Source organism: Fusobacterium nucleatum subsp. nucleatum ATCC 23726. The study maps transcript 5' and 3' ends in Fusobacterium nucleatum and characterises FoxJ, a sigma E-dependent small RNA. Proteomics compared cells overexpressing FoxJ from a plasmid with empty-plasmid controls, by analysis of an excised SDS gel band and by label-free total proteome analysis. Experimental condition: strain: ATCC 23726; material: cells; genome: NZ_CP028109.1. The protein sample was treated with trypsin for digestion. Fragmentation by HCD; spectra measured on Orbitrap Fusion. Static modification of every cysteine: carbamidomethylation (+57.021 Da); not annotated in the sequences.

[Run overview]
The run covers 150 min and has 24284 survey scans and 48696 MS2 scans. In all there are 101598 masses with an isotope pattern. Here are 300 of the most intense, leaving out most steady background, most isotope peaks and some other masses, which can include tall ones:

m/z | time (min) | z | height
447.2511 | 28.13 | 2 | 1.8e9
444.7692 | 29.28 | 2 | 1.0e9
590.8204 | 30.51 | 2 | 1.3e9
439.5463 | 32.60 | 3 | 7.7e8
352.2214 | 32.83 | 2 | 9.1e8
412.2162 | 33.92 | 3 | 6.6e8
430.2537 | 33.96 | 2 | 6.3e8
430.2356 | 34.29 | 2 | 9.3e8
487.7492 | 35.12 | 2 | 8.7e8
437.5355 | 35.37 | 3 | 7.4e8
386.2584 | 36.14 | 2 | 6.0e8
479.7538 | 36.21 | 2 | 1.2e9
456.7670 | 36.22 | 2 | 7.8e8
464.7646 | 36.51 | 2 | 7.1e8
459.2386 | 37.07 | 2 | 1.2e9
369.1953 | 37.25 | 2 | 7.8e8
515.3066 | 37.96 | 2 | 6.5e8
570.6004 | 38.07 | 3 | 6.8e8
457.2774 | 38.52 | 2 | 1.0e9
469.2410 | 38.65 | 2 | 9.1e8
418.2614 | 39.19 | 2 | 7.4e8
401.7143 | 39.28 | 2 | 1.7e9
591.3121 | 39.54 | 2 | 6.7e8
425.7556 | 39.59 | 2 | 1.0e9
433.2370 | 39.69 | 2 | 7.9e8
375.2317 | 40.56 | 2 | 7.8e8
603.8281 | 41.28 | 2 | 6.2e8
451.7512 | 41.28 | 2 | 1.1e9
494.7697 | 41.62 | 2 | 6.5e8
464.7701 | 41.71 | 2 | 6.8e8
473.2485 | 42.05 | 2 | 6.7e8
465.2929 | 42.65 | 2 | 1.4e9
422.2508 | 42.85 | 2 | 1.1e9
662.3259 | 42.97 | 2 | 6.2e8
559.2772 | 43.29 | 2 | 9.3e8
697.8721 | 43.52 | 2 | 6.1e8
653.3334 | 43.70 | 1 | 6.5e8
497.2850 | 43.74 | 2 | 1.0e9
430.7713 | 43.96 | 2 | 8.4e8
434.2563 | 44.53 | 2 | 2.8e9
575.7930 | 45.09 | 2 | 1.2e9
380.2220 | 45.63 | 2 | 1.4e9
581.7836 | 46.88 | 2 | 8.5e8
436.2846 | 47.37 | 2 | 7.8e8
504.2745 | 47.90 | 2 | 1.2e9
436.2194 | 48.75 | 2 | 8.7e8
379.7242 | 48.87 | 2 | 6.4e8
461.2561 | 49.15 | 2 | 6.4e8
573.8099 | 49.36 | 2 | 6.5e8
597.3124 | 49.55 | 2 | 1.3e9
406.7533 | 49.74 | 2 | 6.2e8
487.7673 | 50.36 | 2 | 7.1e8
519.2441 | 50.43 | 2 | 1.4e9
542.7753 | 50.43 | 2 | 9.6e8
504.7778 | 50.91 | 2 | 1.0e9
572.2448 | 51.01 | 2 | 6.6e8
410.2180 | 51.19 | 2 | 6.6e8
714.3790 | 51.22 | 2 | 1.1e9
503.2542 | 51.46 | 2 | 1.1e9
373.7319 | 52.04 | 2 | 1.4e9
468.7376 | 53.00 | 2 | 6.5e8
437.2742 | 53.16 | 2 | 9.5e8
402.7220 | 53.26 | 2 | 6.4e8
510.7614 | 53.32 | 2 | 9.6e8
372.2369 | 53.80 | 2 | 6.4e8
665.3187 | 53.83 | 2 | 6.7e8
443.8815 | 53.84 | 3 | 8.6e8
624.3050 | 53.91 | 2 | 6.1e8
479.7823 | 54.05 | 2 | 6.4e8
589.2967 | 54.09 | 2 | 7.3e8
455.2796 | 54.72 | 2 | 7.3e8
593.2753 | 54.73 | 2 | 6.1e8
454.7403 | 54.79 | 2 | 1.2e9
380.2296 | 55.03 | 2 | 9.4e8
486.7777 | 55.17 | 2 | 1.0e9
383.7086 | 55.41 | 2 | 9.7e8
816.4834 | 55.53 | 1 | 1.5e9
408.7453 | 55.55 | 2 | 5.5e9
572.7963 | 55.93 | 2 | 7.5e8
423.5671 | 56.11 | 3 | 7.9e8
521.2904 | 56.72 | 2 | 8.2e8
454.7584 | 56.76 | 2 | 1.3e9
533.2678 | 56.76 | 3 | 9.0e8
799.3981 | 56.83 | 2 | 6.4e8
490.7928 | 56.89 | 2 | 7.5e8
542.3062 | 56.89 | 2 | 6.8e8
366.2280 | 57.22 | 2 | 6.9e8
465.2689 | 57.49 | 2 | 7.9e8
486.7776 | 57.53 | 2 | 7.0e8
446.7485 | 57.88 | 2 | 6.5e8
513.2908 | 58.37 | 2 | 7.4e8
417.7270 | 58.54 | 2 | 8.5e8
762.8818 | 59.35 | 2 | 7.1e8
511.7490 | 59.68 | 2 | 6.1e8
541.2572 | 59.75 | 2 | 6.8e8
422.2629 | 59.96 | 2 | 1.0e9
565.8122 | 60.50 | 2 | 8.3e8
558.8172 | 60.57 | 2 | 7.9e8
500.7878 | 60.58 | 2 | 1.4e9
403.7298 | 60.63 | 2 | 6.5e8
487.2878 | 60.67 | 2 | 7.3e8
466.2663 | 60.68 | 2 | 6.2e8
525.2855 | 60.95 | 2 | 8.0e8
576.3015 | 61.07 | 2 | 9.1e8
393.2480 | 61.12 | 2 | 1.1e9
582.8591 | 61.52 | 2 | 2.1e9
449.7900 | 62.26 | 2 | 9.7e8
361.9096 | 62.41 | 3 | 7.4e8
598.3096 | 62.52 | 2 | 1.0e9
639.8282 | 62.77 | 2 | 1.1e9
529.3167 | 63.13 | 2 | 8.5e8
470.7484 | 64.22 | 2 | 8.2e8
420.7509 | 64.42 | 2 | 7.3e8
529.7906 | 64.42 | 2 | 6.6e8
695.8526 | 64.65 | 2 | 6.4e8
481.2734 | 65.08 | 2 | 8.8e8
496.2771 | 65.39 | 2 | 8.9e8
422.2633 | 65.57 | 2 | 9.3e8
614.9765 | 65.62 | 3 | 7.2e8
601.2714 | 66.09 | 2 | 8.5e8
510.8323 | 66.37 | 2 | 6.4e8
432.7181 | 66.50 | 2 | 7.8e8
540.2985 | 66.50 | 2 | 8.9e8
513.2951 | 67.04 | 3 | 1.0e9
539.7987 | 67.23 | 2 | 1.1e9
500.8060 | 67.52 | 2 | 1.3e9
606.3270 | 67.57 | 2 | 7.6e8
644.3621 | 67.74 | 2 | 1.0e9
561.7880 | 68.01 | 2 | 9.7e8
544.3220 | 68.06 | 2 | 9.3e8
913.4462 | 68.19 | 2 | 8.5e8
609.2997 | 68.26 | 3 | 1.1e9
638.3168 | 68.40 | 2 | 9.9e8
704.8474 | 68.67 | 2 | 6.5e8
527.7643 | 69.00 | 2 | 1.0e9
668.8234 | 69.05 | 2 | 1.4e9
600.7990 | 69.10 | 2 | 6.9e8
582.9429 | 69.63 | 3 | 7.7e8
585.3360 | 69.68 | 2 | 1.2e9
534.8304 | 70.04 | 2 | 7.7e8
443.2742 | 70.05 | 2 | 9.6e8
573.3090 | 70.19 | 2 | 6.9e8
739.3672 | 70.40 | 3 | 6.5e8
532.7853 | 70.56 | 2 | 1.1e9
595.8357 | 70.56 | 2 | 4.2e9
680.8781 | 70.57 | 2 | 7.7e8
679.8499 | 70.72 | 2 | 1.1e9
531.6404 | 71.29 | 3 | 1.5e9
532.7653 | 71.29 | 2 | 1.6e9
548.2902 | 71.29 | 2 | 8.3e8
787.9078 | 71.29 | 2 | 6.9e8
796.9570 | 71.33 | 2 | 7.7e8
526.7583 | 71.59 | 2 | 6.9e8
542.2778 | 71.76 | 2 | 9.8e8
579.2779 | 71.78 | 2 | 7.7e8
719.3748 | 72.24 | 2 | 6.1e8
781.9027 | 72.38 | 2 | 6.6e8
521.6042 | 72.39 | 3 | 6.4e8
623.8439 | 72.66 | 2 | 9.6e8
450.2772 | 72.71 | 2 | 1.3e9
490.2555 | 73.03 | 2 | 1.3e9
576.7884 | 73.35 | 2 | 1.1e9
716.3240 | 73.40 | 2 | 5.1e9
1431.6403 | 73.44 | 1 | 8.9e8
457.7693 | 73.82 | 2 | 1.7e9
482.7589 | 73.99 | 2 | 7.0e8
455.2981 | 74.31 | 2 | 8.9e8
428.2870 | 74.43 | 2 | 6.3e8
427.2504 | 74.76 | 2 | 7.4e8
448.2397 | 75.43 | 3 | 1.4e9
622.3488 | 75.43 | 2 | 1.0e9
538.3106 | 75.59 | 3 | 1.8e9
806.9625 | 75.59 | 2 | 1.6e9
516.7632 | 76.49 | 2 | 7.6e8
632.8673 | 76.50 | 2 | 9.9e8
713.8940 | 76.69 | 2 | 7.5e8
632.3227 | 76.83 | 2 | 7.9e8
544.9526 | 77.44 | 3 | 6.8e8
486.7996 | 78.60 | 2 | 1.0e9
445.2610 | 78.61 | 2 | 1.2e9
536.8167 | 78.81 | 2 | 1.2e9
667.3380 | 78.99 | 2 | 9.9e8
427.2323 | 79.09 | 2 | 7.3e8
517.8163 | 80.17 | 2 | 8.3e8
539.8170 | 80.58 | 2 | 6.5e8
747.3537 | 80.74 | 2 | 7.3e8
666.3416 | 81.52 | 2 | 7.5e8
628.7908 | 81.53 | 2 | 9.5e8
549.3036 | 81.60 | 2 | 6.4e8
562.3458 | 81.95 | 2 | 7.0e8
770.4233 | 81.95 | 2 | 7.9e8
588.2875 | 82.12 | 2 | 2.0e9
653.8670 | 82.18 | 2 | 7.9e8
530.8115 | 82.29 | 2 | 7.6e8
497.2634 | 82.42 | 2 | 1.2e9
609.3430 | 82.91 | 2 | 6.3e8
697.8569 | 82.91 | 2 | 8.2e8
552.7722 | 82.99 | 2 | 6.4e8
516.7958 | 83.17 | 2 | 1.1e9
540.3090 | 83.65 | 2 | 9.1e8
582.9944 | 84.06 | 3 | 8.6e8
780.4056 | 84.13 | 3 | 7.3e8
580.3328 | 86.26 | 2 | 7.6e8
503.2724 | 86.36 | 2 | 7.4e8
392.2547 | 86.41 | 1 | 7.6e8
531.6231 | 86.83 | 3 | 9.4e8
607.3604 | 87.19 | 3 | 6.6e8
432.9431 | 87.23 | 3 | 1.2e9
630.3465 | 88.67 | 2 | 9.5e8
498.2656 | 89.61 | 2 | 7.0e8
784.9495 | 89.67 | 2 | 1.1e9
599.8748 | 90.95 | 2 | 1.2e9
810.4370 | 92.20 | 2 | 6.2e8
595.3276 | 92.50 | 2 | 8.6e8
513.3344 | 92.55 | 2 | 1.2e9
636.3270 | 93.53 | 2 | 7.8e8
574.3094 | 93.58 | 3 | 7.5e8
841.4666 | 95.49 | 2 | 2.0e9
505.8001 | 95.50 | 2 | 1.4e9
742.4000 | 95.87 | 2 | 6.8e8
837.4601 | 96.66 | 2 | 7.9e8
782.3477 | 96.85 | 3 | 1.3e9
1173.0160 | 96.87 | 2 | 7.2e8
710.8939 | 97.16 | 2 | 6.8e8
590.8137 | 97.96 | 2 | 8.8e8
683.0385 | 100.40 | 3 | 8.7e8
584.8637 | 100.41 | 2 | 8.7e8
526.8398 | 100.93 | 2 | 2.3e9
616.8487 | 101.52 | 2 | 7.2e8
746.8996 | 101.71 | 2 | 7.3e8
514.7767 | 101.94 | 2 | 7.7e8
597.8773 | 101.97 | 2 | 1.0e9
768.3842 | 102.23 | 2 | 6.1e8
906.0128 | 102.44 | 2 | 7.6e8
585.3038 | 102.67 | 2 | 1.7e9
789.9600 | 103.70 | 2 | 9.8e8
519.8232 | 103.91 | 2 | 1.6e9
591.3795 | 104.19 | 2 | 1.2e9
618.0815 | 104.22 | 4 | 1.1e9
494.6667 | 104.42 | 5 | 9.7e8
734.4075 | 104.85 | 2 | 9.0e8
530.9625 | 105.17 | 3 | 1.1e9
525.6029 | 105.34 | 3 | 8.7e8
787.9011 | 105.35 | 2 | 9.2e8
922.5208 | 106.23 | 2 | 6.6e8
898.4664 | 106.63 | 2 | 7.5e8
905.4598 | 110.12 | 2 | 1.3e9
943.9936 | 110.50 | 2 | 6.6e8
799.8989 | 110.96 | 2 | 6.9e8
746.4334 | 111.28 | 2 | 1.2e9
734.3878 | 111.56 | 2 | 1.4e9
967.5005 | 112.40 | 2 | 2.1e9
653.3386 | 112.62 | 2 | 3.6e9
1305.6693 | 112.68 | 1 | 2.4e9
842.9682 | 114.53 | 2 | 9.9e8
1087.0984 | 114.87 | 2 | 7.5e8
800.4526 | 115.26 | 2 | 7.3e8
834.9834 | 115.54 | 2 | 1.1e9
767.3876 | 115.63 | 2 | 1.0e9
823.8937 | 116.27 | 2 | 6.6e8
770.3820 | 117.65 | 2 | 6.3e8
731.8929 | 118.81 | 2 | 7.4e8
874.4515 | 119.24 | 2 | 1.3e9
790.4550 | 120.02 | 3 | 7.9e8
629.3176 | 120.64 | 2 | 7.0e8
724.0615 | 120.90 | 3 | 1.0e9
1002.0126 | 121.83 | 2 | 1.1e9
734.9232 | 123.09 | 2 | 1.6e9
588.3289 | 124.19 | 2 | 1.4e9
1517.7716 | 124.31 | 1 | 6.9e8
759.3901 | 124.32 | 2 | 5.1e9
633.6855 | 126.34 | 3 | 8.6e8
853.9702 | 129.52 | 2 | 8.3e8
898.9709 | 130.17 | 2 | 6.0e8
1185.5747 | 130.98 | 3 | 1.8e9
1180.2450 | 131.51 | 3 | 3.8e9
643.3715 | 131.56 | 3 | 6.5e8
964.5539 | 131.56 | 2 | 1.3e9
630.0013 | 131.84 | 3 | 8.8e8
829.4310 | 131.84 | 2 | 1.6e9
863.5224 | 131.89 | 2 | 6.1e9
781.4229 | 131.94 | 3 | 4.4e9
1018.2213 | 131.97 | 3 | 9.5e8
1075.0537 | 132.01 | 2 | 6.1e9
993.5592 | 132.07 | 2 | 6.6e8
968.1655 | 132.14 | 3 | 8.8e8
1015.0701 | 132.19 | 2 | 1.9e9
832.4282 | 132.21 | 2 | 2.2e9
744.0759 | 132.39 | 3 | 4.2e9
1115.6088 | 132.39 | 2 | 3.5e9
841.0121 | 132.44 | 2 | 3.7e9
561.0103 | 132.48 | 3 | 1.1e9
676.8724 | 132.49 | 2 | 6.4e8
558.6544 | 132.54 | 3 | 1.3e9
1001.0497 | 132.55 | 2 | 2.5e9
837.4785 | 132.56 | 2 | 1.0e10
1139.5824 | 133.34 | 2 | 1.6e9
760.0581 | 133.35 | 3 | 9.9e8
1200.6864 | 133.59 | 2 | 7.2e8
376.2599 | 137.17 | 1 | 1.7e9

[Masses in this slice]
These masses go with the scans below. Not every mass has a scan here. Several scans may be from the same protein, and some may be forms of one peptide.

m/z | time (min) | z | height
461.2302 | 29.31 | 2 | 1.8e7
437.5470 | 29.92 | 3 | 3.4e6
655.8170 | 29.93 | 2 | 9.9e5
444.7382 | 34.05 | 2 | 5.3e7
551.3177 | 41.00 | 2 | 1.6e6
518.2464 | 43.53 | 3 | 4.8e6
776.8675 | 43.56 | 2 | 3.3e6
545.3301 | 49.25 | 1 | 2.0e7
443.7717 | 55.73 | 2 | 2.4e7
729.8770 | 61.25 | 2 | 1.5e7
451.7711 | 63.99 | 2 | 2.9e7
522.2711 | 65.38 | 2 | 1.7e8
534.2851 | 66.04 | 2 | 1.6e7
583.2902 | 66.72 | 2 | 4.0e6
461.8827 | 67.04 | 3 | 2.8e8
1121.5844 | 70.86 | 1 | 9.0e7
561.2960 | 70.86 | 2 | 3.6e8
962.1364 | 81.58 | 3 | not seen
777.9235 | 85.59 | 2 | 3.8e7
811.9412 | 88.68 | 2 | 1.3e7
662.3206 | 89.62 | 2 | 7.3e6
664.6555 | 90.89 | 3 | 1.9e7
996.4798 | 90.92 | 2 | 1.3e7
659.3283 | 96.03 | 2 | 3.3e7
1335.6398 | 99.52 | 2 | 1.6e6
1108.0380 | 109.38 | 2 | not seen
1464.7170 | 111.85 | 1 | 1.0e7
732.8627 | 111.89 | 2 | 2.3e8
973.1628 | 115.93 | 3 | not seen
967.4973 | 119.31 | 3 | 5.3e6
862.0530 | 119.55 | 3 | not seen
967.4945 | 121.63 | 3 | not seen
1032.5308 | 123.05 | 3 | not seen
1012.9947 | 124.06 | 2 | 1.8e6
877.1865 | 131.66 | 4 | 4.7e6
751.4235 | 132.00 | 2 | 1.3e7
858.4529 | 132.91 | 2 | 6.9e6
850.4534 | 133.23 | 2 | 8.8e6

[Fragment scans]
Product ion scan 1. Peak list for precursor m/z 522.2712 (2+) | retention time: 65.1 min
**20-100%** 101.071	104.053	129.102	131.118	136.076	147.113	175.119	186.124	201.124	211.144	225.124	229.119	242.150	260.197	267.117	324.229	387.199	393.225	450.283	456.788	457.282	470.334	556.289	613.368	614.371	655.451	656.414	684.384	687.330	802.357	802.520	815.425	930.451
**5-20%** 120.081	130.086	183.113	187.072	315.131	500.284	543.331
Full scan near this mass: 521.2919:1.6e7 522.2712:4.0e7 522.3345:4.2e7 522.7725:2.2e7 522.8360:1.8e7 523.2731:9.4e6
Putative peptide: IDMYAFRK
Estimated probability: 99%
Other contenders: none close
Source protein: Leucine-rich repeat domain-containing protein (HMPREF0397_0753, D5RC18)
Interpreted peaks: 104.05 Imm-M, 120.08 Imm-F, 129.10 y1-H2O, 130.09 y1-NH3, 136.08 Imm-Y, 147.11 y1, 201.12 a2, 229.12 b2, 450.28 y3, 684.38 y5, 815.43 y6, 930.45 y7

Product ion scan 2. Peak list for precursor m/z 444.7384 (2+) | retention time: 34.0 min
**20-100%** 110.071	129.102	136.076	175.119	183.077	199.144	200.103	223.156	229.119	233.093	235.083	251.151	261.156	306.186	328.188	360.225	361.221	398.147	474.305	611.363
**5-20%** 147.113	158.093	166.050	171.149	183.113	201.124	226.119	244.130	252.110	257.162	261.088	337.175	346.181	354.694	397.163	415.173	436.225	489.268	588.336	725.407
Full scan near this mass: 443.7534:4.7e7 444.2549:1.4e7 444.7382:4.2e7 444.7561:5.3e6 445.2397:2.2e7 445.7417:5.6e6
Putative peptide: YNHLSVR
Estimated probability: 99%
Other contenders: none close
Source protein: tRNA (guanine-N(1)-)-methyltransferase C-terminal domain-containing protein (HMPREF0397_2116, D5RFY1)
Interpreted peaks: 110.07 Imm-H, 136.08 Imm-Y, 158.09 y1-NH3, 175.12 y1, 183.11 int. LS-H2O, 201.12 int. LS, 223.16 int. HL-CO, 251.15 int. HL, 252.11 int. NH, 257.16 y2-NH3, 261.09 b2-NH3, 306.19 y5^2, 354.69 y6-NH3^2, 361.22 y3, 397.16 b3-H2O, 398.15 b3-NH3, 415.17 b3, 436.23 p-NH3^2, 474.31 y4, 611.36 y5, 725.41 y6

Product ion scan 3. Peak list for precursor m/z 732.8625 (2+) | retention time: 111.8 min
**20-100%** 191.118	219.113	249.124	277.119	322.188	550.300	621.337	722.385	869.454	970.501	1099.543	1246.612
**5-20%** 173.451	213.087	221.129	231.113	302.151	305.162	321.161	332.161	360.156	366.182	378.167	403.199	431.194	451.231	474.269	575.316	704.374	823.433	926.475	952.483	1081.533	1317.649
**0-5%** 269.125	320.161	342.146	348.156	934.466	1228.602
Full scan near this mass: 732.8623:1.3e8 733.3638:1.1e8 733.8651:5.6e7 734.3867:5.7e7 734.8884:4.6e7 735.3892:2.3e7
Putative peptide: FAFETFTAVERF
Estimated probability: 99%
Other contenders: none close
Source protein: Leucine-rich repeat domain-containing protein (HMPREF0397_0753, D5RC18)
Interpreted peaks: 191.12 a2, 219.11 b2, 221.13 int. TF-CO, 231.11 int. TF-H2O, 249.12 int. TF, 277.12 int. FE, 302.15 int. FTA-H2O, 305.16 y2-NH3, 320.16 int. FTA, 322.19 y2, 348.16 int. AFE, 360.16 int. FET-H2O, 366.18 b3, 378.17 int. FET, 451.23 y3, 550.30 y4, 621.34 y5, 704.37 y6-H2O, 722.39 y6, 869.45 y7, 952.48 y8-H2O, 970.50 y8, 1081.53 y9-H2O, 1099.54 y9, 1228.60 y10-H2O, 1246.61 y10, 1317.65 y11

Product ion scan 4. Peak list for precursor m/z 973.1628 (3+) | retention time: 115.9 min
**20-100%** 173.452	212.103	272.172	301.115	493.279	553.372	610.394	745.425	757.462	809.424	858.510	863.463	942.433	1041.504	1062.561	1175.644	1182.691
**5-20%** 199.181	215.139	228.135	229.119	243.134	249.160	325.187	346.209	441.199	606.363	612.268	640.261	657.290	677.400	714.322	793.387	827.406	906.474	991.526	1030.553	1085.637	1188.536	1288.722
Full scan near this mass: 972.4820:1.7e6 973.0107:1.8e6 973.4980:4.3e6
Putative peptide: AGADYVHIDVM[Oxidation]DGQFVPNLTFGPPVIK isolated at M+1
Estimated probability: 90%
Other contenders: none close
Source protein: Ribulose-phosphate 3-epimerase (rpe, D5RAU4)
Interpreted peaks: 301.12 int. DGQ, 325.19 int. PNL, 553.37 y5, 610.39 y6, 714.32 b7, 757.46 y7, 827.41 b8, 858.51 y8, 942.43 b9, 1041.50 b10, 1085.64 y10, 1182.69 y11, 1188.54 b11

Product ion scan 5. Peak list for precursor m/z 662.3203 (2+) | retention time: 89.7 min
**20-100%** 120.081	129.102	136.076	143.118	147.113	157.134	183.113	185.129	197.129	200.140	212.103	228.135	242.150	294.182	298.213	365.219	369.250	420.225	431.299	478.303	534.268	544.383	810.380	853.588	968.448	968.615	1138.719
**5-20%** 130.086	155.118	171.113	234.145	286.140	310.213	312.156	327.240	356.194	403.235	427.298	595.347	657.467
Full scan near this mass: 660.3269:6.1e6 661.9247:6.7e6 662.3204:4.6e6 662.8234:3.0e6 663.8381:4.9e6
Putative peptide: NLQSAFENWSK
Estimated probability: 99%
Other contenders: none close
Source protein: FAD-dependent protein C-terminal domain-containing protein (HMPREF0397_1580, D5REE5)
Interpreted peaks: 120.08 Imm-F, 129.10 y1-H2O, 130.09 y1-NH3, 147.11 y1, 200.14 a2, 228.14 b2, 234.15 y2, 356.19 b3, 420.23 y3, 534.27 y4, 810.38 y6, 968.45 y8

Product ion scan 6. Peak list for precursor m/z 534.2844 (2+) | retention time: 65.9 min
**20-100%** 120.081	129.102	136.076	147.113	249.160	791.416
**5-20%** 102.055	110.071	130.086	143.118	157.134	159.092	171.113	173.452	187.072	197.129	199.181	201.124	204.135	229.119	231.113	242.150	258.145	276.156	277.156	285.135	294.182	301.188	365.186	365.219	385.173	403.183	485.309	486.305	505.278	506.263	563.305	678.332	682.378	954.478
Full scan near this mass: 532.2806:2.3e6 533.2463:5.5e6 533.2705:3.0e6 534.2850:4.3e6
Putative peptide: LYLDSSIEK
Estimated probability: 99%
Other contenders: none close
Source protein: ATPase AAA-type core domain-containing protein (HMPREF0397_1131, D5RD46)
Interpreted peaks: 102.06 Imm-E, 129.10 y1-H2O, 130.09 y1-NH3, 136.08 Imm-Y, 147.11 y1, 201.12 int. SI, 229.12 int. LD, 249.16 a2, 258.15 y2-H2O, 276.16 y2, 277.16 b2, 403.18 int. LDSS, 563.31 y5, 678.33 y6, 791.42 y7, 954.48 y8

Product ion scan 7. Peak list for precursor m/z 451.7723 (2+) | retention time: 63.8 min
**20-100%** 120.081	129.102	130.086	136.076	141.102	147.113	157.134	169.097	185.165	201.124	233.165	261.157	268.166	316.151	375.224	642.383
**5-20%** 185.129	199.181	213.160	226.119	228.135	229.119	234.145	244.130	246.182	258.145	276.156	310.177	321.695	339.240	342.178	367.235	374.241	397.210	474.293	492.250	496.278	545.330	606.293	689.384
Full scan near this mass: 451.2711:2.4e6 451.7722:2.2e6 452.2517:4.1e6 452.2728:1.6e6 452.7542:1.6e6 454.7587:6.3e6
Putative peptide: FIPAVVEK
Estimated probability: 98%
Other contenders: none close
Source protein: Ribulose-phosphate 3-epimerase (rpe, D5RAU4)
Interpreted peaks: 120.08 Imm-F, 129.10 y1-H2O, 130.09 y1-NH3, 141.10 int. PA-CO, 147.11 y1, 169.10 int. PA, 201.12 int. VE-CO, 229.12 int. VE, 233.17 a2, 258.15 y2-H2O, 261.16 b2, 268.17 int. PAV, 276.16 y2, 321.70 y6^2, 367.24 int. PAVV, 375.22 y3, 474.29 y4, 496.28 int. PAVVE, 545.33 y5, 642.38 y6

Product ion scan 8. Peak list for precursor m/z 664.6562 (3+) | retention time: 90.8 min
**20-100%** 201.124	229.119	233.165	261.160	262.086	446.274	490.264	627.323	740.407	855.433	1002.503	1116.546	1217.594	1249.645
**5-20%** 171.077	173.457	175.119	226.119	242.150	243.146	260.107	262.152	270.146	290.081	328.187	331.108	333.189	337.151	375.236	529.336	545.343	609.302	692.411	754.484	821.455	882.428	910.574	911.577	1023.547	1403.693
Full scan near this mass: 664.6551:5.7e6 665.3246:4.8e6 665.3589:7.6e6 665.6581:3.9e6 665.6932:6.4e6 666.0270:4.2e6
Putative peptide: DIVCTSVTNFDIHDISR
Estimated probability: 99%
Other contenders: none close
Source protein: tRNA (guanine-N(1)-)-methyltransferase C-terminal domain-containing protein (HMPREF0397_2116, D5RFY1)
Interpreted peaks: 175.12 y1, 201.12 a2, 229.12 b2, 260.11 int. VC, 262.09 int. CT, 262.15 y2, 328.19 b3, 375.24 y3, 490.26 y4, 609.30 y10^2, 627.32 y5, 740.41 y6, 855.43 y7, 882.43 y15^2, 1002.50 y8, 1116.55 y9, 1217.59 y10, 1403.69 y12
Further peaks fit a co-eluting peptide: FLIENKPETTEFVLTGR (3+), giving 261.16 b2, 333.19 y3, 446.27 y4, 545.34 y5, 692.41 y6, 821.46 y7, 1023.55 y9, 1249.65 y11

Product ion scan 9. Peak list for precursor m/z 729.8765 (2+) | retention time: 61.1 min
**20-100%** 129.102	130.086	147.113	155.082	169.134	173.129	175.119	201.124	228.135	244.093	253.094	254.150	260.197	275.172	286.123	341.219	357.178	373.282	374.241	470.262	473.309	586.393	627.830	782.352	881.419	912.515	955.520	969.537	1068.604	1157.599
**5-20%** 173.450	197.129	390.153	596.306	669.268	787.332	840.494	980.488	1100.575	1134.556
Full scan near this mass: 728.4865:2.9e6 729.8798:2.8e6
Putative peptide: DHHIDIVVGPEAR isolated at M+1
Estimated probability: 75%
Other contenders: none close
Source protein: Adenine phosphoribosyltransferase (apt, Q8RDM9), if the peptide is right
Interpreted peaks: 175.12 y1, 253.09 b2, 390.15 b3, 840.49 y8, 955.52 y9, 1068.60 y10

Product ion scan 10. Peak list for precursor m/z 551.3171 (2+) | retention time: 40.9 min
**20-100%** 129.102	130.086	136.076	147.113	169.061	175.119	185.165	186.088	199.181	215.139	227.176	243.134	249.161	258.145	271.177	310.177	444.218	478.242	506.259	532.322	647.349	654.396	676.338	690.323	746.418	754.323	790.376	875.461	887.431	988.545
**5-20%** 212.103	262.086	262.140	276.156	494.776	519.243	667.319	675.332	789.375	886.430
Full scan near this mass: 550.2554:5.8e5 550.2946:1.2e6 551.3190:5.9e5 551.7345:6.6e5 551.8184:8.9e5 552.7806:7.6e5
Putative peptide: ILEVDTQKR
Estimated probability: 99%
Other contenders: none close
Source protein: FAD-dependent protein C-terminal domain-containing protein (HMPREF0397_1580, D5REE5)
Interpreted peaks: 175.12 y1, 199.18 a2, 227.18 b2, 494.78 y8^2, 532.32 y4, 647.35 y5, 746.42 y6, 875.46 y7, 988.55 y8

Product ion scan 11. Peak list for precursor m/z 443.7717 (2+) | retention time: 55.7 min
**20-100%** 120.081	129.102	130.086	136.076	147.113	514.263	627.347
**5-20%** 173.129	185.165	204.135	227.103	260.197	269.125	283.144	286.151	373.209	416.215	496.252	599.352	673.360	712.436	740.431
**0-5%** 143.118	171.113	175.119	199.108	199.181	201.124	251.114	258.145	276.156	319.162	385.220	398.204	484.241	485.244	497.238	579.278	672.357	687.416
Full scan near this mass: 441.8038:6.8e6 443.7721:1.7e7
Putative peptide: ERIDLLK
Estimated probability: 95%
Other contenders: none close
Source protein: Ribulose-phosphate 3-epimerase (rpe, D5RAU4)
Interpreted peaks: 129.10 y1-H2O, 130.09 y1-NH3, 147.11 y1, 260.20 y2, 269.13 b2-NH3, 286.15 b2, 385.22 int. RID, 496.25 b4-H2O, 497.24 b4-NH3, 514.26 b4, 599.35 a5, 627.35 b5, 712.44 a6, 740.43 b6

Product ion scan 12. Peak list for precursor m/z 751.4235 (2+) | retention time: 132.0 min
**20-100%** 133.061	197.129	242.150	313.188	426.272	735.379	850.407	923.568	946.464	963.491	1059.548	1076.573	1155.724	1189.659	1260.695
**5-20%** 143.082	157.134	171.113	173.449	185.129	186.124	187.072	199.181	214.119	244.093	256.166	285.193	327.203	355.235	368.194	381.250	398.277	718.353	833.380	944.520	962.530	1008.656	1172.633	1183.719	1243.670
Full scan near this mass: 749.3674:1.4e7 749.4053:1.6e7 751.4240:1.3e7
Putative peptide: AAVAIILDRLFGEN
Estimated probability: 99%
Other contenders: none close
Source protein: tRNA (guanine-N(1)-)-methyltransferase C-terminal domain-containing protein (HMPREF0397_2116, D5RFY1)
Interpreted peaks: 133.06 y1, 143.08 b2, 157.13 int. AI-CO, 171.11 int. AV, 185.13 int. AI, 187.07 int. GE, 242.15 b3, 244.09 y2-H2O, 285.19 a4, 313.19 b4, 355.24 int. AVAI, 398.28 a5, 426.27 b5, 718.35 y6-NH3, 735.38 y6, 833.38 y7-NH3, 850.41 y7, 923.57 b9, 946.46 y8-NH3, 963.49 y8, 1059.55 y9-NH3, 1076.57 y9, 1155.72 a11, 1172.63 y10-NH3, 1183.72 b11, 1189.66 y10, 1243.67 y11-NH3, 1260.70 y11

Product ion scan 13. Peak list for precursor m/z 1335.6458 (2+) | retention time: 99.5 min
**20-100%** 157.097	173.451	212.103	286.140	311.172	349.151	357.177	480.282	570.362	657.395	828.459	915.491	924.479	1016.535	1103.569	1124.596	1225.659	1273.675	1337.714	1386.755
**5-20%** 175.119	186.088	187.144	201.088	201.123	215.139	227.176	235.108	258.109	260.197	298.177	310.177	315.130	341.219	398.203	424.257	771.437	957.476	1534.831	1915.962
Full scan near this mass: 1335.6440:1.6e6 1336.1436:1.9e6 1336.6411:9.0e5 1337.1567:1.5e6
Putative peptide: GVEAYGQEGDMFIGISTSGNSPNVIK
Estimated probability: 99%
Other contenders: none close
Source protein: Phosphoheptose isomerase (gmhA, Q8R6A2)
Interpreted peaks: 157.10 b2, 186.09 int. GQ, 201.09 int. EA, 201.12 int. IS, 212.10 int. PN, 235.11 int. AY, 258.11 int. QE, 260.20 y2, 286.14 b3, 311.17 int. PNV, 315.13 int. GQE, 349.15 int. YGQ, 357.18 b4, 398.20 int. SPNV, 424.26 int. PNVI, 570.36 y5, 657.40 y6, 771.44 y7, 828.46 y8, 915.49 y9, 1016.54 y10, 1103.57 y11, 1273.68 y13, 1386.76 y14

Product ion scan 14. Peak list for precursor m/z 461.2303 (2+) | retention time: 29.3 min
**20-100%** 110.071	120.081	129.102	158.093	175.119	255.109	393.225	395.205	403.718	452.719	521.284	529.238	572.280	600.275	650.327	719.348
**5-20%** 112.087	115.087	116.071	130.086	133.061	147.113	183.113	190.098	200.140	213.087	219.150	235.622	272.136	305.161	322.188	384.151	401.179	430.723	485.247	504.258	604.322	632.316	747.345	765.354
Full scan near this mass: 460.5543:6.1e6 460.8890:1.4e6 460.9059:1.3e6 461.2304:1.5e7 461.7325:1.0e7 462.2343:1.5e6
Putative peptide: DREQAFR
Estimated probability: 99%
Other contenders: none close
Source protein: tRNA (guanine-N(1)-)-methyltransferase C-terminal domain-containing protein (HMPREF0397_2116, D5RFY1)
Interpreted peaks: 112.09 Imm-R-NH3, 120.08 Imm-F, 158.09 y1-NH3, 175.12 y1, 255.11 b2-NH3, 272.14 b2, 305.16 y2-NH3, 322.19 y2, 384.15 b3-NH3, 393.23 y3, 395.21 y6-NH3^2, 401.18 b3, 403.72 y6^2, 452.72 p-NH3^2, 485.25 int. REQA, 504.26 y4-NH3, 521.28 y4, 529.24 b4, 572.28 a5, 600.28 b5, 632.32 y5-H2O, 650.33 y5, 719.35 a6, 747.35 b6

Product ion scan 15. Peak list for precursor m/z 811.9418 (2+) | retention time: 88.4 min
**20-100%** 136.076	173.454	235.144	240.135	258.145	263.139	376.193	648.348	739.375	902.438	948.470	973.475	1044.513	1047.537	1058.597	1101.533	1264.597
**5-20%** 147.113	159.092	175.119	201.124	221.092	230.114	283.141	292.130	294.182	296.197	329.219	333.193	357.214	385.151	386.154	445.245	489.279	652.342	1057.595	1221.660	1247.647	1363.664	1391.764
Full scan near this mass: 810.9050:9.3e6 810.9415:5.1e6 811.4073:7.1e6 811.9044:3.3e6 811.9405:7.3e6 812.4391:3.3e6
Putative peptide: VYLSLVHYPVYNR
Estimated probability: 99%
Other contenders: none close
Source protein: tRNA (guanine-N(1)-)-methyltransferase C-terminal domain-containing protein (HMPREF0397_2116, D5RFY1)
Interpreted peaks: 136.08 Imm-Y, 175.12 y1, 235.14 a2, 263.14 b2, 445.25 b4-H2O, 648.35 y5, 948.47 y7, 1047.54 y8, 1247.65 y10
Further peaks fit a co-eluting peptide: GSIVYGAAYSYLGSGR (2+), giving 258.15 b3, 357.21 b4, 376.19 y4, 489.28 y5, 652.34 y6, 739.38 y7, 902.44 y8, 973.48 y9, 1044.51 y10, 1101.53 y11, 1264.60 y12, 1363.66 y13

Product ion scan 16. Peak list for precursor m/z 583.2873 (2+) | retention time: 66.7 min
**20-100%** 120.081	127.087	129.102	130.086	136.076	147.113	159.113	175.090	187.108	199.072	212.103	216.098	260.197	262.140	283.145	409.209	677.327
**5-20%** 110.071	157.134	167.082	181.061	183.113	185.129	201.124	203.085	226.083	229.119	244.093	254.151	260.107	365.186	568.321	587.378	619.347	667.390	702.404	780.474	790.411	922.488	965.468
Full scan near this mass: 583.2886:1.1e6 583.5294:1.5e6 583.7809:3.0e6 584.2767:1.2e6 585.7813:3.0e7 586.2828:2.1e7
Putative peptide: NEGYDVEVLK
Estimated probability: 90%
Other contenders: none close
Source protein: 2-hydroxyglutaryl-CoA dehydratase (HMPREF0397_0892, D5RCF7)
Interpreted peaks: 129.10 y1-H2O, 130.09 y1-NH3, 136.08 Imm-Y, 147.11 y1, 216.10 a2, 226.08 b2-H2O, 244.09 b2, 260.20 y2, 587.38 y5, 702.40 y6, 922.49 y8

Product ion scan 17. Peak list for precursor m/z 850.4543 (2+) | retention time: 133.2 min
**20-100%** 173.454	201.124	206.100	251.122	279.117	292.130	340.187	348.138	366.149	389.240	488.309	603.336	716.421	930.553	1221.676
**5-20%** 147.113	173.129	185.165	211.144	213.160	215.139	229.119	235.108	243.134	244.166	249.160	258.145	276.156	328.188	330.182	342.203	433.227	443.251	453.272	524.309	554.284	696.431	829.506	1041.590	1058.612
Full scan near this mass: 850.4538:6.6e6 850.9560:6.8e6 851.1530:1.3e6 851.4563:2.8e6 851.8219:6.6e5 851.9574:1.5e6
Putative peptide: MFSLYQTLLDVLEK
Estimated probability: 99%
Other contenders: none close
Source protein: ATPase AAA-type core domain-containing protein (HMPREF0397_1131, D5RD46)
Interpreted peaks: 147.11 y1, 173.13 int. SL-CO, 185.17 int. VL-CO, 201.12 int. SL, 213.16 int. VL, 215.14 int. TL, 229.12 int. LD, 235.11 int. FS, 243.13 int. LE, 251.12 a2, 258.15 y2-H2O, 276.16 y2, 279.12 b2, 292.13 int. YQ, 328.19 int. LDV, 342.20 int. LLD, 348.14 b3-H2O, 366.15 b3, 389.24 y3, 443.25 int. TLLD, 488.31 y4, 603.34 y5, 716.42 y6, 829.51 y7, 930.55 y8, 1041.59 y9-NH3, 1058.61 y9, 1221.68 y10

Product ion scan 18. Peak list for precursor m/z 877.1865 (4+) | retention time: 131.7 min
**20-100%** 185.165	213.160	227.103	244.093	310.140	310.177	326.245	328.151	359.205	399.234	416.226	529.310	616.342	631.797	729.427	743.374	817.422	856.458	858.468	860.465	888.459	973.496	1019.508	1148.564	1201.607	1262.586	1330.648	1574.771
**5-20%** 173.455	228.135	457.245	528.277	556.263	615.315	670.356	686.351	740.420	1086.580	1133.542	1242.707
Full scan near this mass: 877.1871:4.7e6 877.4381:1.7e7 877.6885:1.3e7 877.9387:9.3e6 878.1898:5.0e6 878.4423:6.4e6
Putative peptide: RLEPSSFAMNELSELNLPETVEYIGASAFYK
Estimated probability: 99%
Other contenders: none close
Source protein: Leucine-rich repeat domain-containing protein (HMPREF0397_0753, D5RC18)
Interpreted peaks: 227.10 int. EP, 228.14 int. LN, 244.09 int. NE, 310.14 int. PET-H2O, 310.18 y2, 328.15 int. PET, 399.23 b3, 457.25 y3, 556.26 int. PETVE, 615.32 y5, 631.80 b11^2, 670.36 b6, 686.35 y6, 743.37 y7, 817.42 b7, 856.46 y8, 860.47 a8, 888.46 b8, 1019.51 b9, 1133.54 b10, 1148.56 y10, 1262.59 b11, 1574.77 y14

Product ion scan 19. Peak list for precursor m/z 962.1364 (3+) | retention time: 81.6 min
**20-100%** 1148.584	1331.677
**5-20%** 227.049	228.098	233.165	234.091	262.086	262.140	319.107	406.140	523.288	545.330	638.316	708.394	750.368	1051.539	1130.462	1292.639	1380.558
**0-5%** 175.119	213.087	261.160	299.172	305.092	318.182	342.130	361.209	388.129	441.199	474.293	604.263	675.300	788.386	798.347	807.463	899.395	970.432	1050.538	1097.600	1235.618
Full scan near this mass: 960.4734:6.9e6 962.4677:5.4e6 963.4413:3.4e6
Putative peptide: not identified
Seems to contain ions of: FLGAGVSYCATCDGAFTK (2+), giving 261.16 b2, 318.18 b3, 523.29 y5, 638.32 y6, 798.35 y7, 899.40 y8, 970.43 y9, 1130.46 y10, 1380.56 y12

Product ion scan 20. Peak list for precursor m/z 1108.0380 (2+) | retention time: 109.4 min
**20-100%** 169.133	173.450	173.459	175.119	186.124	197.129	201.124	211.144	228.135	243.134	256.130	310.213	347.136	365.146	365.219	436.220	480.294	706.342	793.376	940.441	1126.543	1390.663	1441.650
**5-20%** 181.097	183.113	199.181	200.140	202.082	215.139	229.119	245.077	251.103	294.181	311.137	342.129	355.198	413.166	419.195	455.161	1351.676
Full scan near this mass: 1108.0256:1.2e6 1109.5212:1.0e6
Putative peptide: YSNVPVLADESVFSPEDAFK isolated at M+1
Estimated probability: 90%
Other contenders: none close
Source protein: Dipeptide epimerase (catB, D5RB80)
Interpreted peaks: 251.10 b2, 294.18 y2, 310.21 int. PVL, 342.13 int. PED, 347.14 b3-H2O, 365.15 b3, 365.22 y3, 413.17 int. PEDA, 706.34 y6, 793.38 y7, 940.44 y8, 1126.54 y10, 1441.65 y13

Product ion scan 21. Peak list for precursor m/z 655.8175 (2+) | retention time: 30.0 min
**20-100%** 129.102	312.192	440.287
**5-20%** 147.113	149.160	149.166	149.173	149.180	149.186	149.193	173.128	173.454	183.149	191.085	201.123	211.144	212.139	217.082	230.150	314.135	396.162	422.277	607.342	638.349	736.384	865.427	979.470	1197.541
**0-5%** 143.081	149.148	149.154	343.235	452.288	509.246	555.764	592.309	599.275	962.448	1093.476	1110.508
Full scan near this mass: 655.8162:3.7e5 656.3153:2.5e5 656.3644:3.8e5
Putative peptide: ISMNEESSGTKK
Estimated probability: 99%
Other contenders: none close
Source protein: ATPase AAA-type core domain-containing protein (HMPREF0397_1131, D5RD46)
Interpreted peaks: 129.10 y1-H2O, 147.11 y1, 173.13 a2, 201.12 b2, 555.76 y10^2, 599.28 y11^2, 607.34 y6, 736.38 y7, 865.43 y8, 962.45 y9-NH3, 979.47 y9, 1093.48 y10-NH3, 1110.51 y10, 1197.54 y11

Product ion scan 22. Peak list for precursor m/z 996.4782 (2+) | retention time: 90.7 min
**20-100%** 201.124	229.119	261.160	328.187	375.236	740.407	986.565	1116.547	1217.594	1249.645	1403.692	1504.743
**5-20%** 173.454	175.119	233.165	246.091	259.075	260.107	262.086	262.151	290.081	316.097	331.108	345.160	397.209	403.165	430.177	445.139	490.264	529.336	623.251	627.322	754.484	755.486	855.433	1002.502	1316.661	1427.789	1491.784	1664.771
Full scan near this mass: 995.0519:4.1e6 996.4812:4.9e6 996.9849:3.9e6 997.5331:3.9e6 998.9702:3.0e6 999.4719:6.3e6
The same neutral mass as scan 8, in a different charge state and at about the same time. Shared peaks include that scan's y4, y5, y6, y7, y8, y9, y10 and y12.
Putative peptide: DIVCTSVTNFDIHDISR
Estimated probability: 99%
Other contenders: none close
Source protein: tRNA (guanine-N(1)-)-methyltransferase C-terminal domain-containing protein (HMPREF0397_2116, D5RFY1)
Interpreted peaks: 175.12 y1, 201.12 a2, 229.12 b2, 260.11 int. VC, 262.09 int. CT, 262.15 y2, 328.19 b3, 375.24 y3, 490.26 y4, 627.32 y5, 740.41 y6, 855.43 y7, 1002.50 y8, 1116.55 y9, 1217.59 y10, 1316.66 y11, 1403.69 y12, 1504.74 y13, 1664.77 y14

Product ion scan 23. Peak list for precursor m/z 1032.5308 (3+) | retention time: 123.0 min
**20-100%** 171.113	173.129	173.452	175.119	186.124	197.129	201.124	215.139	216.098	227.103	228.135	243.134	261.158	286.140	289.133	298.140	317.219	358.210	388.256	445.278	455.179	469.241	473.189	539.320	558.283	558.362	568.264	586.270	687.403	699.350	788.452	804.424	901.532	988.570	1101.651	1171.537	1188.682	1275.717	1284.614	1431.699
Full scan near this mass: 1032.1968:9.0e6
Putative peptide: unassigned

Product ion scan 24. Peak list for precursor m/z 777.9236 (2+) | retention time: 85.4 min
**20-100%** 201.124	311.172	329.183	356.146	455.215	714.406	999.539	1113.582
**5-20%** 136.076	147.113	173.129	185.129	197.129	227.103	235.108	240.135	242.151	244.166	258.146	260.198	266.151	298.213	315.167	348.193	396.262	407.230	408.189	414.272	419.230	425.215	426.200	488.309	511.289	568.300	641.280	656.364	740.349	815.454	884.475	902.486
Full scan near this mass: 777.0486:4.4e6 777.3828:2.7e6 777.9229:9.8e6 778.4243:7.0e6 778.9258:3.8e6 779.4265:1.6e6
Putative peptide: AGISLNPSTPEEVLK
Estimated probability: 99%
Other contenders: none close
Source protein: Ribulose-phosphate 3-epimerase (rpe, D5RAU4)
Interpreted peaks: 147.11 y1, 173.13 int. IS-CO, 201.12 int. IS, 227.10 int. PE, 240.14 int. GIS-H2O, 242.15 b3, 258.15 int. GIS, 260.20 y2, 311.17 b4-H2O, 315.17 int. SLN, 329.18 b4, 356.15 int. PEE, 455.22 int. PEEV, 488.31 y4, 568.30 int. PEEVL, 641.28 int. PSTPEE, 714.41 y6, 815.45 y7, 884.48 y8-H2O, 902.49 y8, 999.54 y9, 1113.58 y10

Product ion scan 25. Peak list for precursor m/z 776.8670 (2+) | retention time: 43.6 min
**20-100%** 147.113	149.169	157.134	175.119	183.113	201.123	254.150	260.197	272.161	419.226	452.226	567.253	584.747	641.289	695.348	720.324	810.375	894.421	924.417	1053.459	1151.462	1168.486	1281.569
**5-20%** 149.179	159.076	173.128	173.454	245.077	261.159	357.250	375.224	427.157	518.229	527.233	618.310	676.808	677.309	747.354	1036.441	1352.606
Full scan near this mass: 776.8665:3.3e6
Putative peptide: ISAIDENDKDNYR
Estimated probability: 99%
Other contenders: none close
Source protein: ATPase AAA-type core domain-containing protein (HMPREF0397_1131, D5RD46)
Interpreted peaks: 159.08 int. SA, 173.13 a2, 175.12 y1, 183.11 b2-H2O, 201.12 b2, 245.08 int. DE, 254.15 b3-H2O, 272.16 b3, 452.23 y3, 518.23 y8-H2O^2, 527.23 y8^2, 567.25 y4, 584.75 y9^2, 641.29 y10^2, 676.81 y11^2, 677.31 y11^2 isotope, 695.35 y5, 720.32 y12^2, 810.38 y6, 924.42 y7, 1036.44 y8-NH3, 1053.46 y8, 1151.46 y9-NH3, 1168.49 y9, 1281.57 y10, 1352.61 y11

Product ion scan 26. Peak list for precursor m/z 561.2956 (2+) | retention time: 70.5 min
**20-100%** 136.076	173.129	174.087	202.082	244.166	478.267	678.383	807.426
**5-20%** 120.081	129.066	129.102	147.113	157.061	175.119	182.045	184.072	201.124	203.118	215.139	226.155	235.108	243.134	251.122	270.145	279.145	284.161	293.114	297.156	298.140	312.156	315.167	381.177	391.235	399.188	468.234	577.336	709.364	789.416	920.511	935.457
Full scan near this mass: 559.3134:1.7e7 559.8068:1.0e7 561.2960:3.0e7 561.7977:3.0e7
Putative peptide: NSLETVSFPK
Estimated probability: 99%
Other contenders: none close
Source protein: Leucine-rich repeat domain-containing protein (HMPREF0397_0753, D5RC18)
Interpreted peaks: 120.08 Imm-F, 129.10 y1-H2O, 147.11 y1, 173.13 int. SL-CO, 174.09 a2, 184.07 b2-H2O, 201.12 int. SL, 202.08 b2, 215.14 int. LE-CO, 226.16 y2-H2O, 235.11 int. SF, 243.13 int. LE, 244.17 y2, 297.16 b3-H2O, 298.14 b3-NH3, 315.17 b3, 391.24 y3, 478.27 y4, 577.34 y5, 678.38 y6, 789.42 y7-H2O, 807.43 y7, 920.51 y8

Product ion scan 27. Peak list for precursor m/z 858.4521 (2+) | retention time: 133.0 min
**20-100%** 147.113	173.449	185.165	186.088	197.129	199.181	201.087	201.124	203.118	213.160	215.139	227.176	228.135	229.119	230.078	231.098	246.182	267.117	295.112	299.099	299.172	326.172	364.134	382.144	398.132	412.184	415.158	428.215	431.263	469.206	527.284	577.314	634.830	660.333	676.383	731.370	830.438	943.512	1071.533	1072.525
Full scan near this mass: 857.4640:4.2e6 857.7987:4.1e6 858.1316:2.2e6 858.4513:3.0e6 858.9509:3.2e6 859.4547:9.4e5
Compared with scan 17, the neutral mass is about 16.00 Da heavier. Recurring here: that scan's y1. Shifted by that mass: that scan's b2 to 295.11, b3 to 382.14.
Putative peptide: M[Oxidation]FSLYQTLLDVLEK
Estimated probability: 60%
Other contenders: none close
Source protein: ATPase AAA-type core domain-containing protein (HMPREF0397_1131, D5RD46), if the peptide is right
Interpreted peaks: 147.11 y1, 267.12 a2, 295.11 b2, 364.13 b3-H2O, 382.14 b3
Further peaks fit a co-eluting peptide: LNAEVNTTVELTEVLLVAGGDNAVK (3+), giving 228.14 b2, 246.18 y2, 299.17 b3, 428.22 b4, 431.26 y4, 527.28 b5, 660.33 y7, 731.37 y8, 830.44 y9, 1071.53 b10

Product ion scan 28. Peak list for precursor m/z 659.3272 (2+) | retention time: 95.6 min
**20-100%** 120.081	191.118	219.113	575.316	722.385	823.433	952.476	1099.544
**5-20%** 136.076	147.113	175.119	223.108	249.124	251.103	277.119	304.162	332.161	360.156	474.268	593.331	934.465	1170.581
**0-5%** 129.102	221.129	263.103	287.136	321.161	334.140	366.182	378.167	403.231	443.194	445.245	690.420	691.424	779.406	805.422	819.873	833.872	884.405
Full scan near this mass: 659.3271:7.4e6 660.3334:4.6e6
Compared with scan 3, the neutral mass is about 147.07 Da lighter. Shared peaks include that scan's b2 and b3. Shifted by that mass: scan 3's y2 to 175.12 (y1 here), y3 to 304.16 (y2 here), y4 to 403.23 (y3 here), y5 to 474.27 (y4 here), y6 to 575.32 (y5 here).
Putative peptide: FAFETFTAVER
Estimated probability: 99%
Other contenders: none close
Source protein: Leucine-rich repeat domain-containing protein (HMPREF0397_0753, D5RC18)
Interpreted peaks: 120.08 Imm-F, 175.12 y1, 191.12 a2, 219.11 b2, 221.13 int. TF-CO, 249.12 int. TF, 277.12 int. FE, 287.14 y2-NH3, 304.16 y2, 360.16 int. FET-H2O, 366.18 b3, 378.17 int. FET, 403.23 y3, 474.27 y4, 575.32 y5, 722.39 y6, 805.42 y7-H2O, 823.43 y7, 934.47 y8-H2O, 952.48 y8, 1099.54 y9, 1170.58 y10

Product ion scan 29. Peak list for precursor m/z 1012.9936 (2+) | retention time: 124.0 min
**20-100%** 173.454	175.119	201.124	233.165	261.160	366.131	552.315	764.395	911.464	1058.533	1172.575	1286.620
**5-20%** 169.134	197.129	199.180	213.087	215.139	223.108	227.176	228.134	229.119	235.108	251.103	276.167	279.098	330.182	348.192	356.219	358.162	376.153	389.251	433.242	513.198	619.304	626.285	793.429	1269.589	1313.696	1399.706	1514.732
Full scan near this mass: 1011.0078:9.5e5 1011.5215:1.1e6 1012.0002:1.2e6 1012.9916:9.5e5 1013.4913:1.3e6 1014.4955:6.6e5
Putative peptide: LFSYDINNFFPDYITR
Estimated probability: 99%
Other contenders: none close
Source protein: FAD-dependent protein C-terminal domain-containing protein (HMPREF0397_1580, D5REE5)
Interpreted peaks: 175.12 y1, 197.13 int. IT-H2O, 201.12 int. DI-CO, 213.09 int. PD, 215.14 int. IT, 223.11 int. SY-CO, 228.13 int. IN, 229.12 int. DI, 233.17 a2, 235.11 int. FS, 251.10 int. SY, 261.16 b2, 276.17 y2, 279.10 int. YD, 330.18 b3-H2O, 348.19 b3, 366.13 int. SYD, 376.15 int. PDY, 389.25 y3, 513.20 int. FSYD, 552.32 y4, 626.29 b5, 764.40 y6, 911.46 y7, 1058.53 y8, 1172.58 y9, 1269.59 y10-NH3, 1286.62 y10, 1399.71 y11, 1514.73 y12

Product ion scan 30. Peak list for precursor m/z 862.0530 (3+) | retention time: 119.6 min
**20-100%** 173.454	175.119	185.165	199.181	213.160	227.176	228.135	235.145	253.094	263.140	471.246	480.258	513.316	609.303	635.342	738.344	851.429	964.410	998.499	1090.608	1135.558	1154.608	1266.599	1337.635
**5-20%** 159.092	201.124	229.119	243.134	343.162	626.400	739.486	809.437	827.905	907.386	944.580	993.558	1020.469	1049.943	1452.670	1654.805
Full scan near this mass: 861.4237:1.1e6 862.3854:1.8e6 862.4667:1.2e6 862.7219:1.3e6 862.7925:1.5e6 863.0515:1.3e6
Putative peptide: VLICGNGGSNCDAMHFIEEFTGR
Estimated probability: 99%
Other contenders: none close
Source protein: Phosphoheptose isomerase (gmhA, Q8R6A2)
Interpreted peaks: 175.12 y1, 185.17 a2, 199.18 int. LI-CO, 213.16 b2, 227.18 int. LI, 243.13 int. IE, 480.26 y4, 609.30 y5, 738.34 y6, 851.43 y7, 907.39 y15^2, 964.41 y17^2, 998.50 y8, 1049.94 y19^2, 1135.56 y9, 1266.60 y10, 1337.64 y11, 1452.67 y12

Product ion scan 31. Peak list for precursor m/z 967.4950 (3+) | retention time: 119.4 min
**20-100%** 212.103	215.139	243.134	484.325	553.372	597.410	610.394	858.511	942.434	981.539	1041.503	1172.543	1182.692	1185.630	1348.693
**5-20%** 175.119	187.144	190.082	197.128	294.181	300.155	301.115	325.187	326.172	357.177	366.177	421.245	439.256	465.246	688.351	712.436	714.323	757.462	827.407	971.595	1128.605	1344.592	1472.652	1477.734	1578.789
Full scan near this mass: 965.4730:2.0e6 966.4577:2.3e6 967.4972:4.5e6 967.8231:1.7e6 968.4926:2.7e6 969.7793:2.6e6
Putative peptide: AGADYVHIDVMDGQFVPNLTFGPPVIK
Estimated probability: 99%
Other contenders: none close
Source protein: Ribulose-phosphate 3-epimerase (rpe, D5RAU4)
Interpreted peaks: 187.14 int. LT-CO, 197.13 int. VP, 212.10 int. PN, 215.14 int. LT, 294.18 int. PPV, 301.12 int. DGQ, 325.19 int. PNL, 366.18 int. HID, 421.25 y8-NH3^2, 465.25 int. VHID, 553.37 y5, 610.39 y6, 714.32 b7, 757.46 y7, 827.41 b8, 858.51 y8, 942.43 b9, 971.60 y9, 1041.50 b10, 1172.54 b11, 1182.69 y11, 1344.59 b13, 1472.65 b14

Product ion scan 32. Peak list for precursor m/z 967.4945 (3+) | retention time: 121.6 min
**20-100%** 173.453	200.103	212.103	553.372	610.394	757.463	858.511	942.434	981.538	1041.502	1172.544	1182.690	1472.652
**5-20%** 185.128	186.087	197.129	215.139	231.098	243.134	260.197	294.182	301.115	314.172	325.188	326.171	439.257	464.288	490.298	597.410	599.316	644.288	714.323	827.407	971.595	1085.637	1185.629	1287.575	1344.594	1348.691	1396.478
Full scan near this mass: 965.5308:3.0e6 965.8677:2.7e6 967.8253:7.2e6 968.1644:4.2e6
Same precursor as scan 31, but 2 min later. Recurring here: that scan's b13, b14, y5, y6, y7, y8, y9 and y11.
Putative peptide: AGADYVHIDVMDGQFVPNLTFGPPVIK
Estimated probability: 99%
Other contenders: none close
Source protein: Ribulose-phosphate 3-epimerase (rpe, D5RAU4)
Interpreted peaks: 186.09 int. GQ, 197.13 int. VP, 200.10 b3, 212.10 int. PN, 215.14 int. LT, 260.20 y2, 294.18 int. PPV, 301.12 int. DGQ, 325.19 int. PNL, 553.37 y5, 610.39 y6, 644.29 b12^2, 714.32 b7, 757.46 y7, 827.41 b8, 858.51 y8, 942.43 b9, 971.60 y9, 1041.50 b10, 1085.64 y10, 1172.54 b11, 1182.69 y11, 1287.58 b12, 1344.59 b13, 1472.65 b14

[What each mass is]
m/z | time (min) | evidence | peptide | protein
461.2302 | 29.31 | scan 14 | DREQAFR | tRNA (guanine-N(1)-)-methyltransferase C-terminal domain-containing protein (D5RFY1)
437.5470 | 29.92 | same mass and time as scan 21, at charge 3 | ISMNEESSGTKK | ATPase AAA-type core domain-containing protein (D5RD46)
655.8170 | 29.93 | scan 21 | ISMNEESSGTKK | ATPase AAA-type core domain-containing protein (D5RD46)
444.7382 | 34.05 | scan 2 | YNHLSVR | tRNA (guanine-N(1)-)-methyltransferase C-terminal domain-containing protein (D5RFY1)
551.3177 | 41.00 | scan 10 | ILEVDTQKR | FAD-dependent protein C-terminal domain-containing protein (D5REE5)
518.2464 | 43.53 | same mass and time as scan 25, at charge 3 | ISAIDENDKDNYR | ATPase AAA-type core domain-containing protein (D5RD46)
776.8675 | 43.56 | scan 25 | ISAIDENDKDNYR | ATPase AAA-type core domain-containing protein (D5RD46)
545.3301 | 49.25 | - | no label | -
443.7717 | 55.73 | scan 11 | ERIDLLK | rpe
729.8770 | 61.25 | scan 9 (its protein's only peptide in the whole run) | DHHIDIVVGPEAR isolated at M+1 (uncertain) | apt, if the peptide is right (rests on one peptide)
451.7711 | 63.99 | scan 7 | FIPAVVEK | rpe
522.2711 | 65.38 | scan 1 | IDMYAFRK | Leucine-rich repeat domain-containing protein (D5RC18)
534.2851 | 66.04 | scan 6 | LYLDSSIEK | ATPase AAA-type core domain-containing protein (D5RD46)
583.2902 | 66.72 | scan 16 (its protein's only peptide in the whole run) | NEGYDVEVLK | 2-hydroxyglutaryl-CoA dehydratase (D5RCF7) (rests on one peptide)
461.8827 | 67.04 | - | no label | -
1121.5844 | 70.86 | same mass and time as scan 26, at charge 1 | NSLETVSFPK | Leucine-rich repeat domain-containing protein (D5RC18)
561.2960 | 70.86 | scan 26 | NSLETVSFPK | Leucine-rich repeat domain-containing protein (D5RC18)
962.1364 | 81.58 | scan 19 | no label | -
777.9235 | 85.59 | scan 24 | AGISLNPSTPEEVLK | rpe
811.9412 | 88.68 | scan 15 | VYLSLVHYPVYNR | tRNA (guanine-N(1)-)-methyltransferase C-terminal domain-containing protein (D5RFY1)
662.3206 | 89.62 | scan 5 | NLQSAFENWSK | FAD-dependent protein C-terminal domain-containing protein (D5REE5)
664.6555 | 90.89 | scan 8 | DIVCTSVTNFDIHDISR | tRNA (guanine-N(1)-)-methyltransferase C-terminal domain-containing protein (D5RFY1)
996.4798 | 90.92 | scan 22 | DIVCTSVTNFDIHDISR | tRNA (guanine-N(1)-)-methyltransferase C-terminal domain-containing protein (D5RFY1)
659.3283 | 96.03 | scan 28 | FAFETFTAVER | Leucine-rich repeat domain-containing protein (D5RC18)
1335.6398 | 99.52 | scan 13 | GVEAYGQEGDMFIGISTSGNSPNVIK | gmhA
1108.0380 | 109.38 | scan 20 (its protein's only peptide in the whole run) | YSNVPVLADESVFSPEDAFK isolated at M+1 | catB (rests on one peptide)
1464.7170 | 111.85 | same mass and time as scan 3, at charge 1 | FAFETFTAVERF | Leucine-rich repeat domain-containing protein (D5RC18)
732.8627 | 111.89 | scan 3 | FAFETFTAVERF | Leucine-rich repeat domain-containing protein (D5RC18)
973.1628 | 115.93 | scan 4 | AGADYVHIDVM[Oxidation]DGQFVPNLTFGPPVIK isolated at M+1 | rpe
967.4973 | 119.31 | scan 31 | AGADYVHIDVMDGQFVPNLTFGPPVIK | rpe
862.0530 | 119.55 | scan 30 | VLICGNGGSNCDAMHFIEEFTGR | gmhA
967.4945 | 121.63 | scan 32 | AGADYVHIDVMDGQFVPNLTFGPPVIK | rpe
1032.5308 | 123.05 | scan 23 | no label | -
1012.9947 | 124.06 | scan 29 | LFSYDINNFFPDYITR | FAD-dependent protein C-terminal domain-containing protein (D5REE5)
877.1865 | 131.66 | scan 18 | RLEPSSFAMNELSELNLPETVEYIGASAFYK | Leucine-rich repeat domain-containing protein (D5RC18)
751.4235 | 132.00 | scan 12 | AAVAIILDRLFGEN | tRNA (guanine-N(1)-)-methyltransferase C-terminal domain-containing protein (D5RFY1)
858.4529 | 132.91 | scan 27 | M[Oxidation]FSLYQTLLDVLEK (uncertain) | ATPase AAA-type core domain-containing protein (D5RD46), if the peptide is right
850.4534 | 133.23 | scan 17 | MFSLYQTLLDVLEK | ATPase AAA-type core domain-containing protein (D5RD46)

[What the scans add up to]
- Scans 1, 3, 18, 26 and 28: 5 peptides of Leucine-rich repeat domain-containing protein (HMPREF0397_0753, D5RC18). These scans cover residues 117-157, 162-169 and 186-197 of its 197 residues.
- Scans 2, 8, 12, 14, 15 and 22: 5 peptides of tRNA (guanine-N(1)-)-methyltransferase C-terminal domain-containing protein (HMPREF0397_2116, D5RFY1). These scans cover residues 5-17, 20-36, 77-83 and 167-187 of its 187 residues.
- Scans 4, 7, 11, 24, 31 and 32: 4 peptides of Ribulose-phosphate 3-epimerase (rpe, D5RAU4). These scans cover residues 29-55, 113-127, 150-157 and 205-211 of its 215 residues.
- Scans 5, 10 and 29: 3 peptides of FAD-dependent protein C-terminal domain-containing protein (HMPREF0397_1580, D5REE5). These scans cover residues 240-248 and 430-456 of its 527 residues.
- Scans 6, 17, 21 and 25: 4 peptides of ATPase AAA-type core domain-containing protein (HMPREF0397_1131, D5RD46). These scans cover residues 160-168, 256-268 and 284-309 of its 420 residues. Scan 27 may belong here too.
- Scans 13 and 30: 2 peptides of Phosphoheptose isomerase (gmhA, Q8R6A2). These scans cover residues 44-66 and 101-126 of its 194 residues.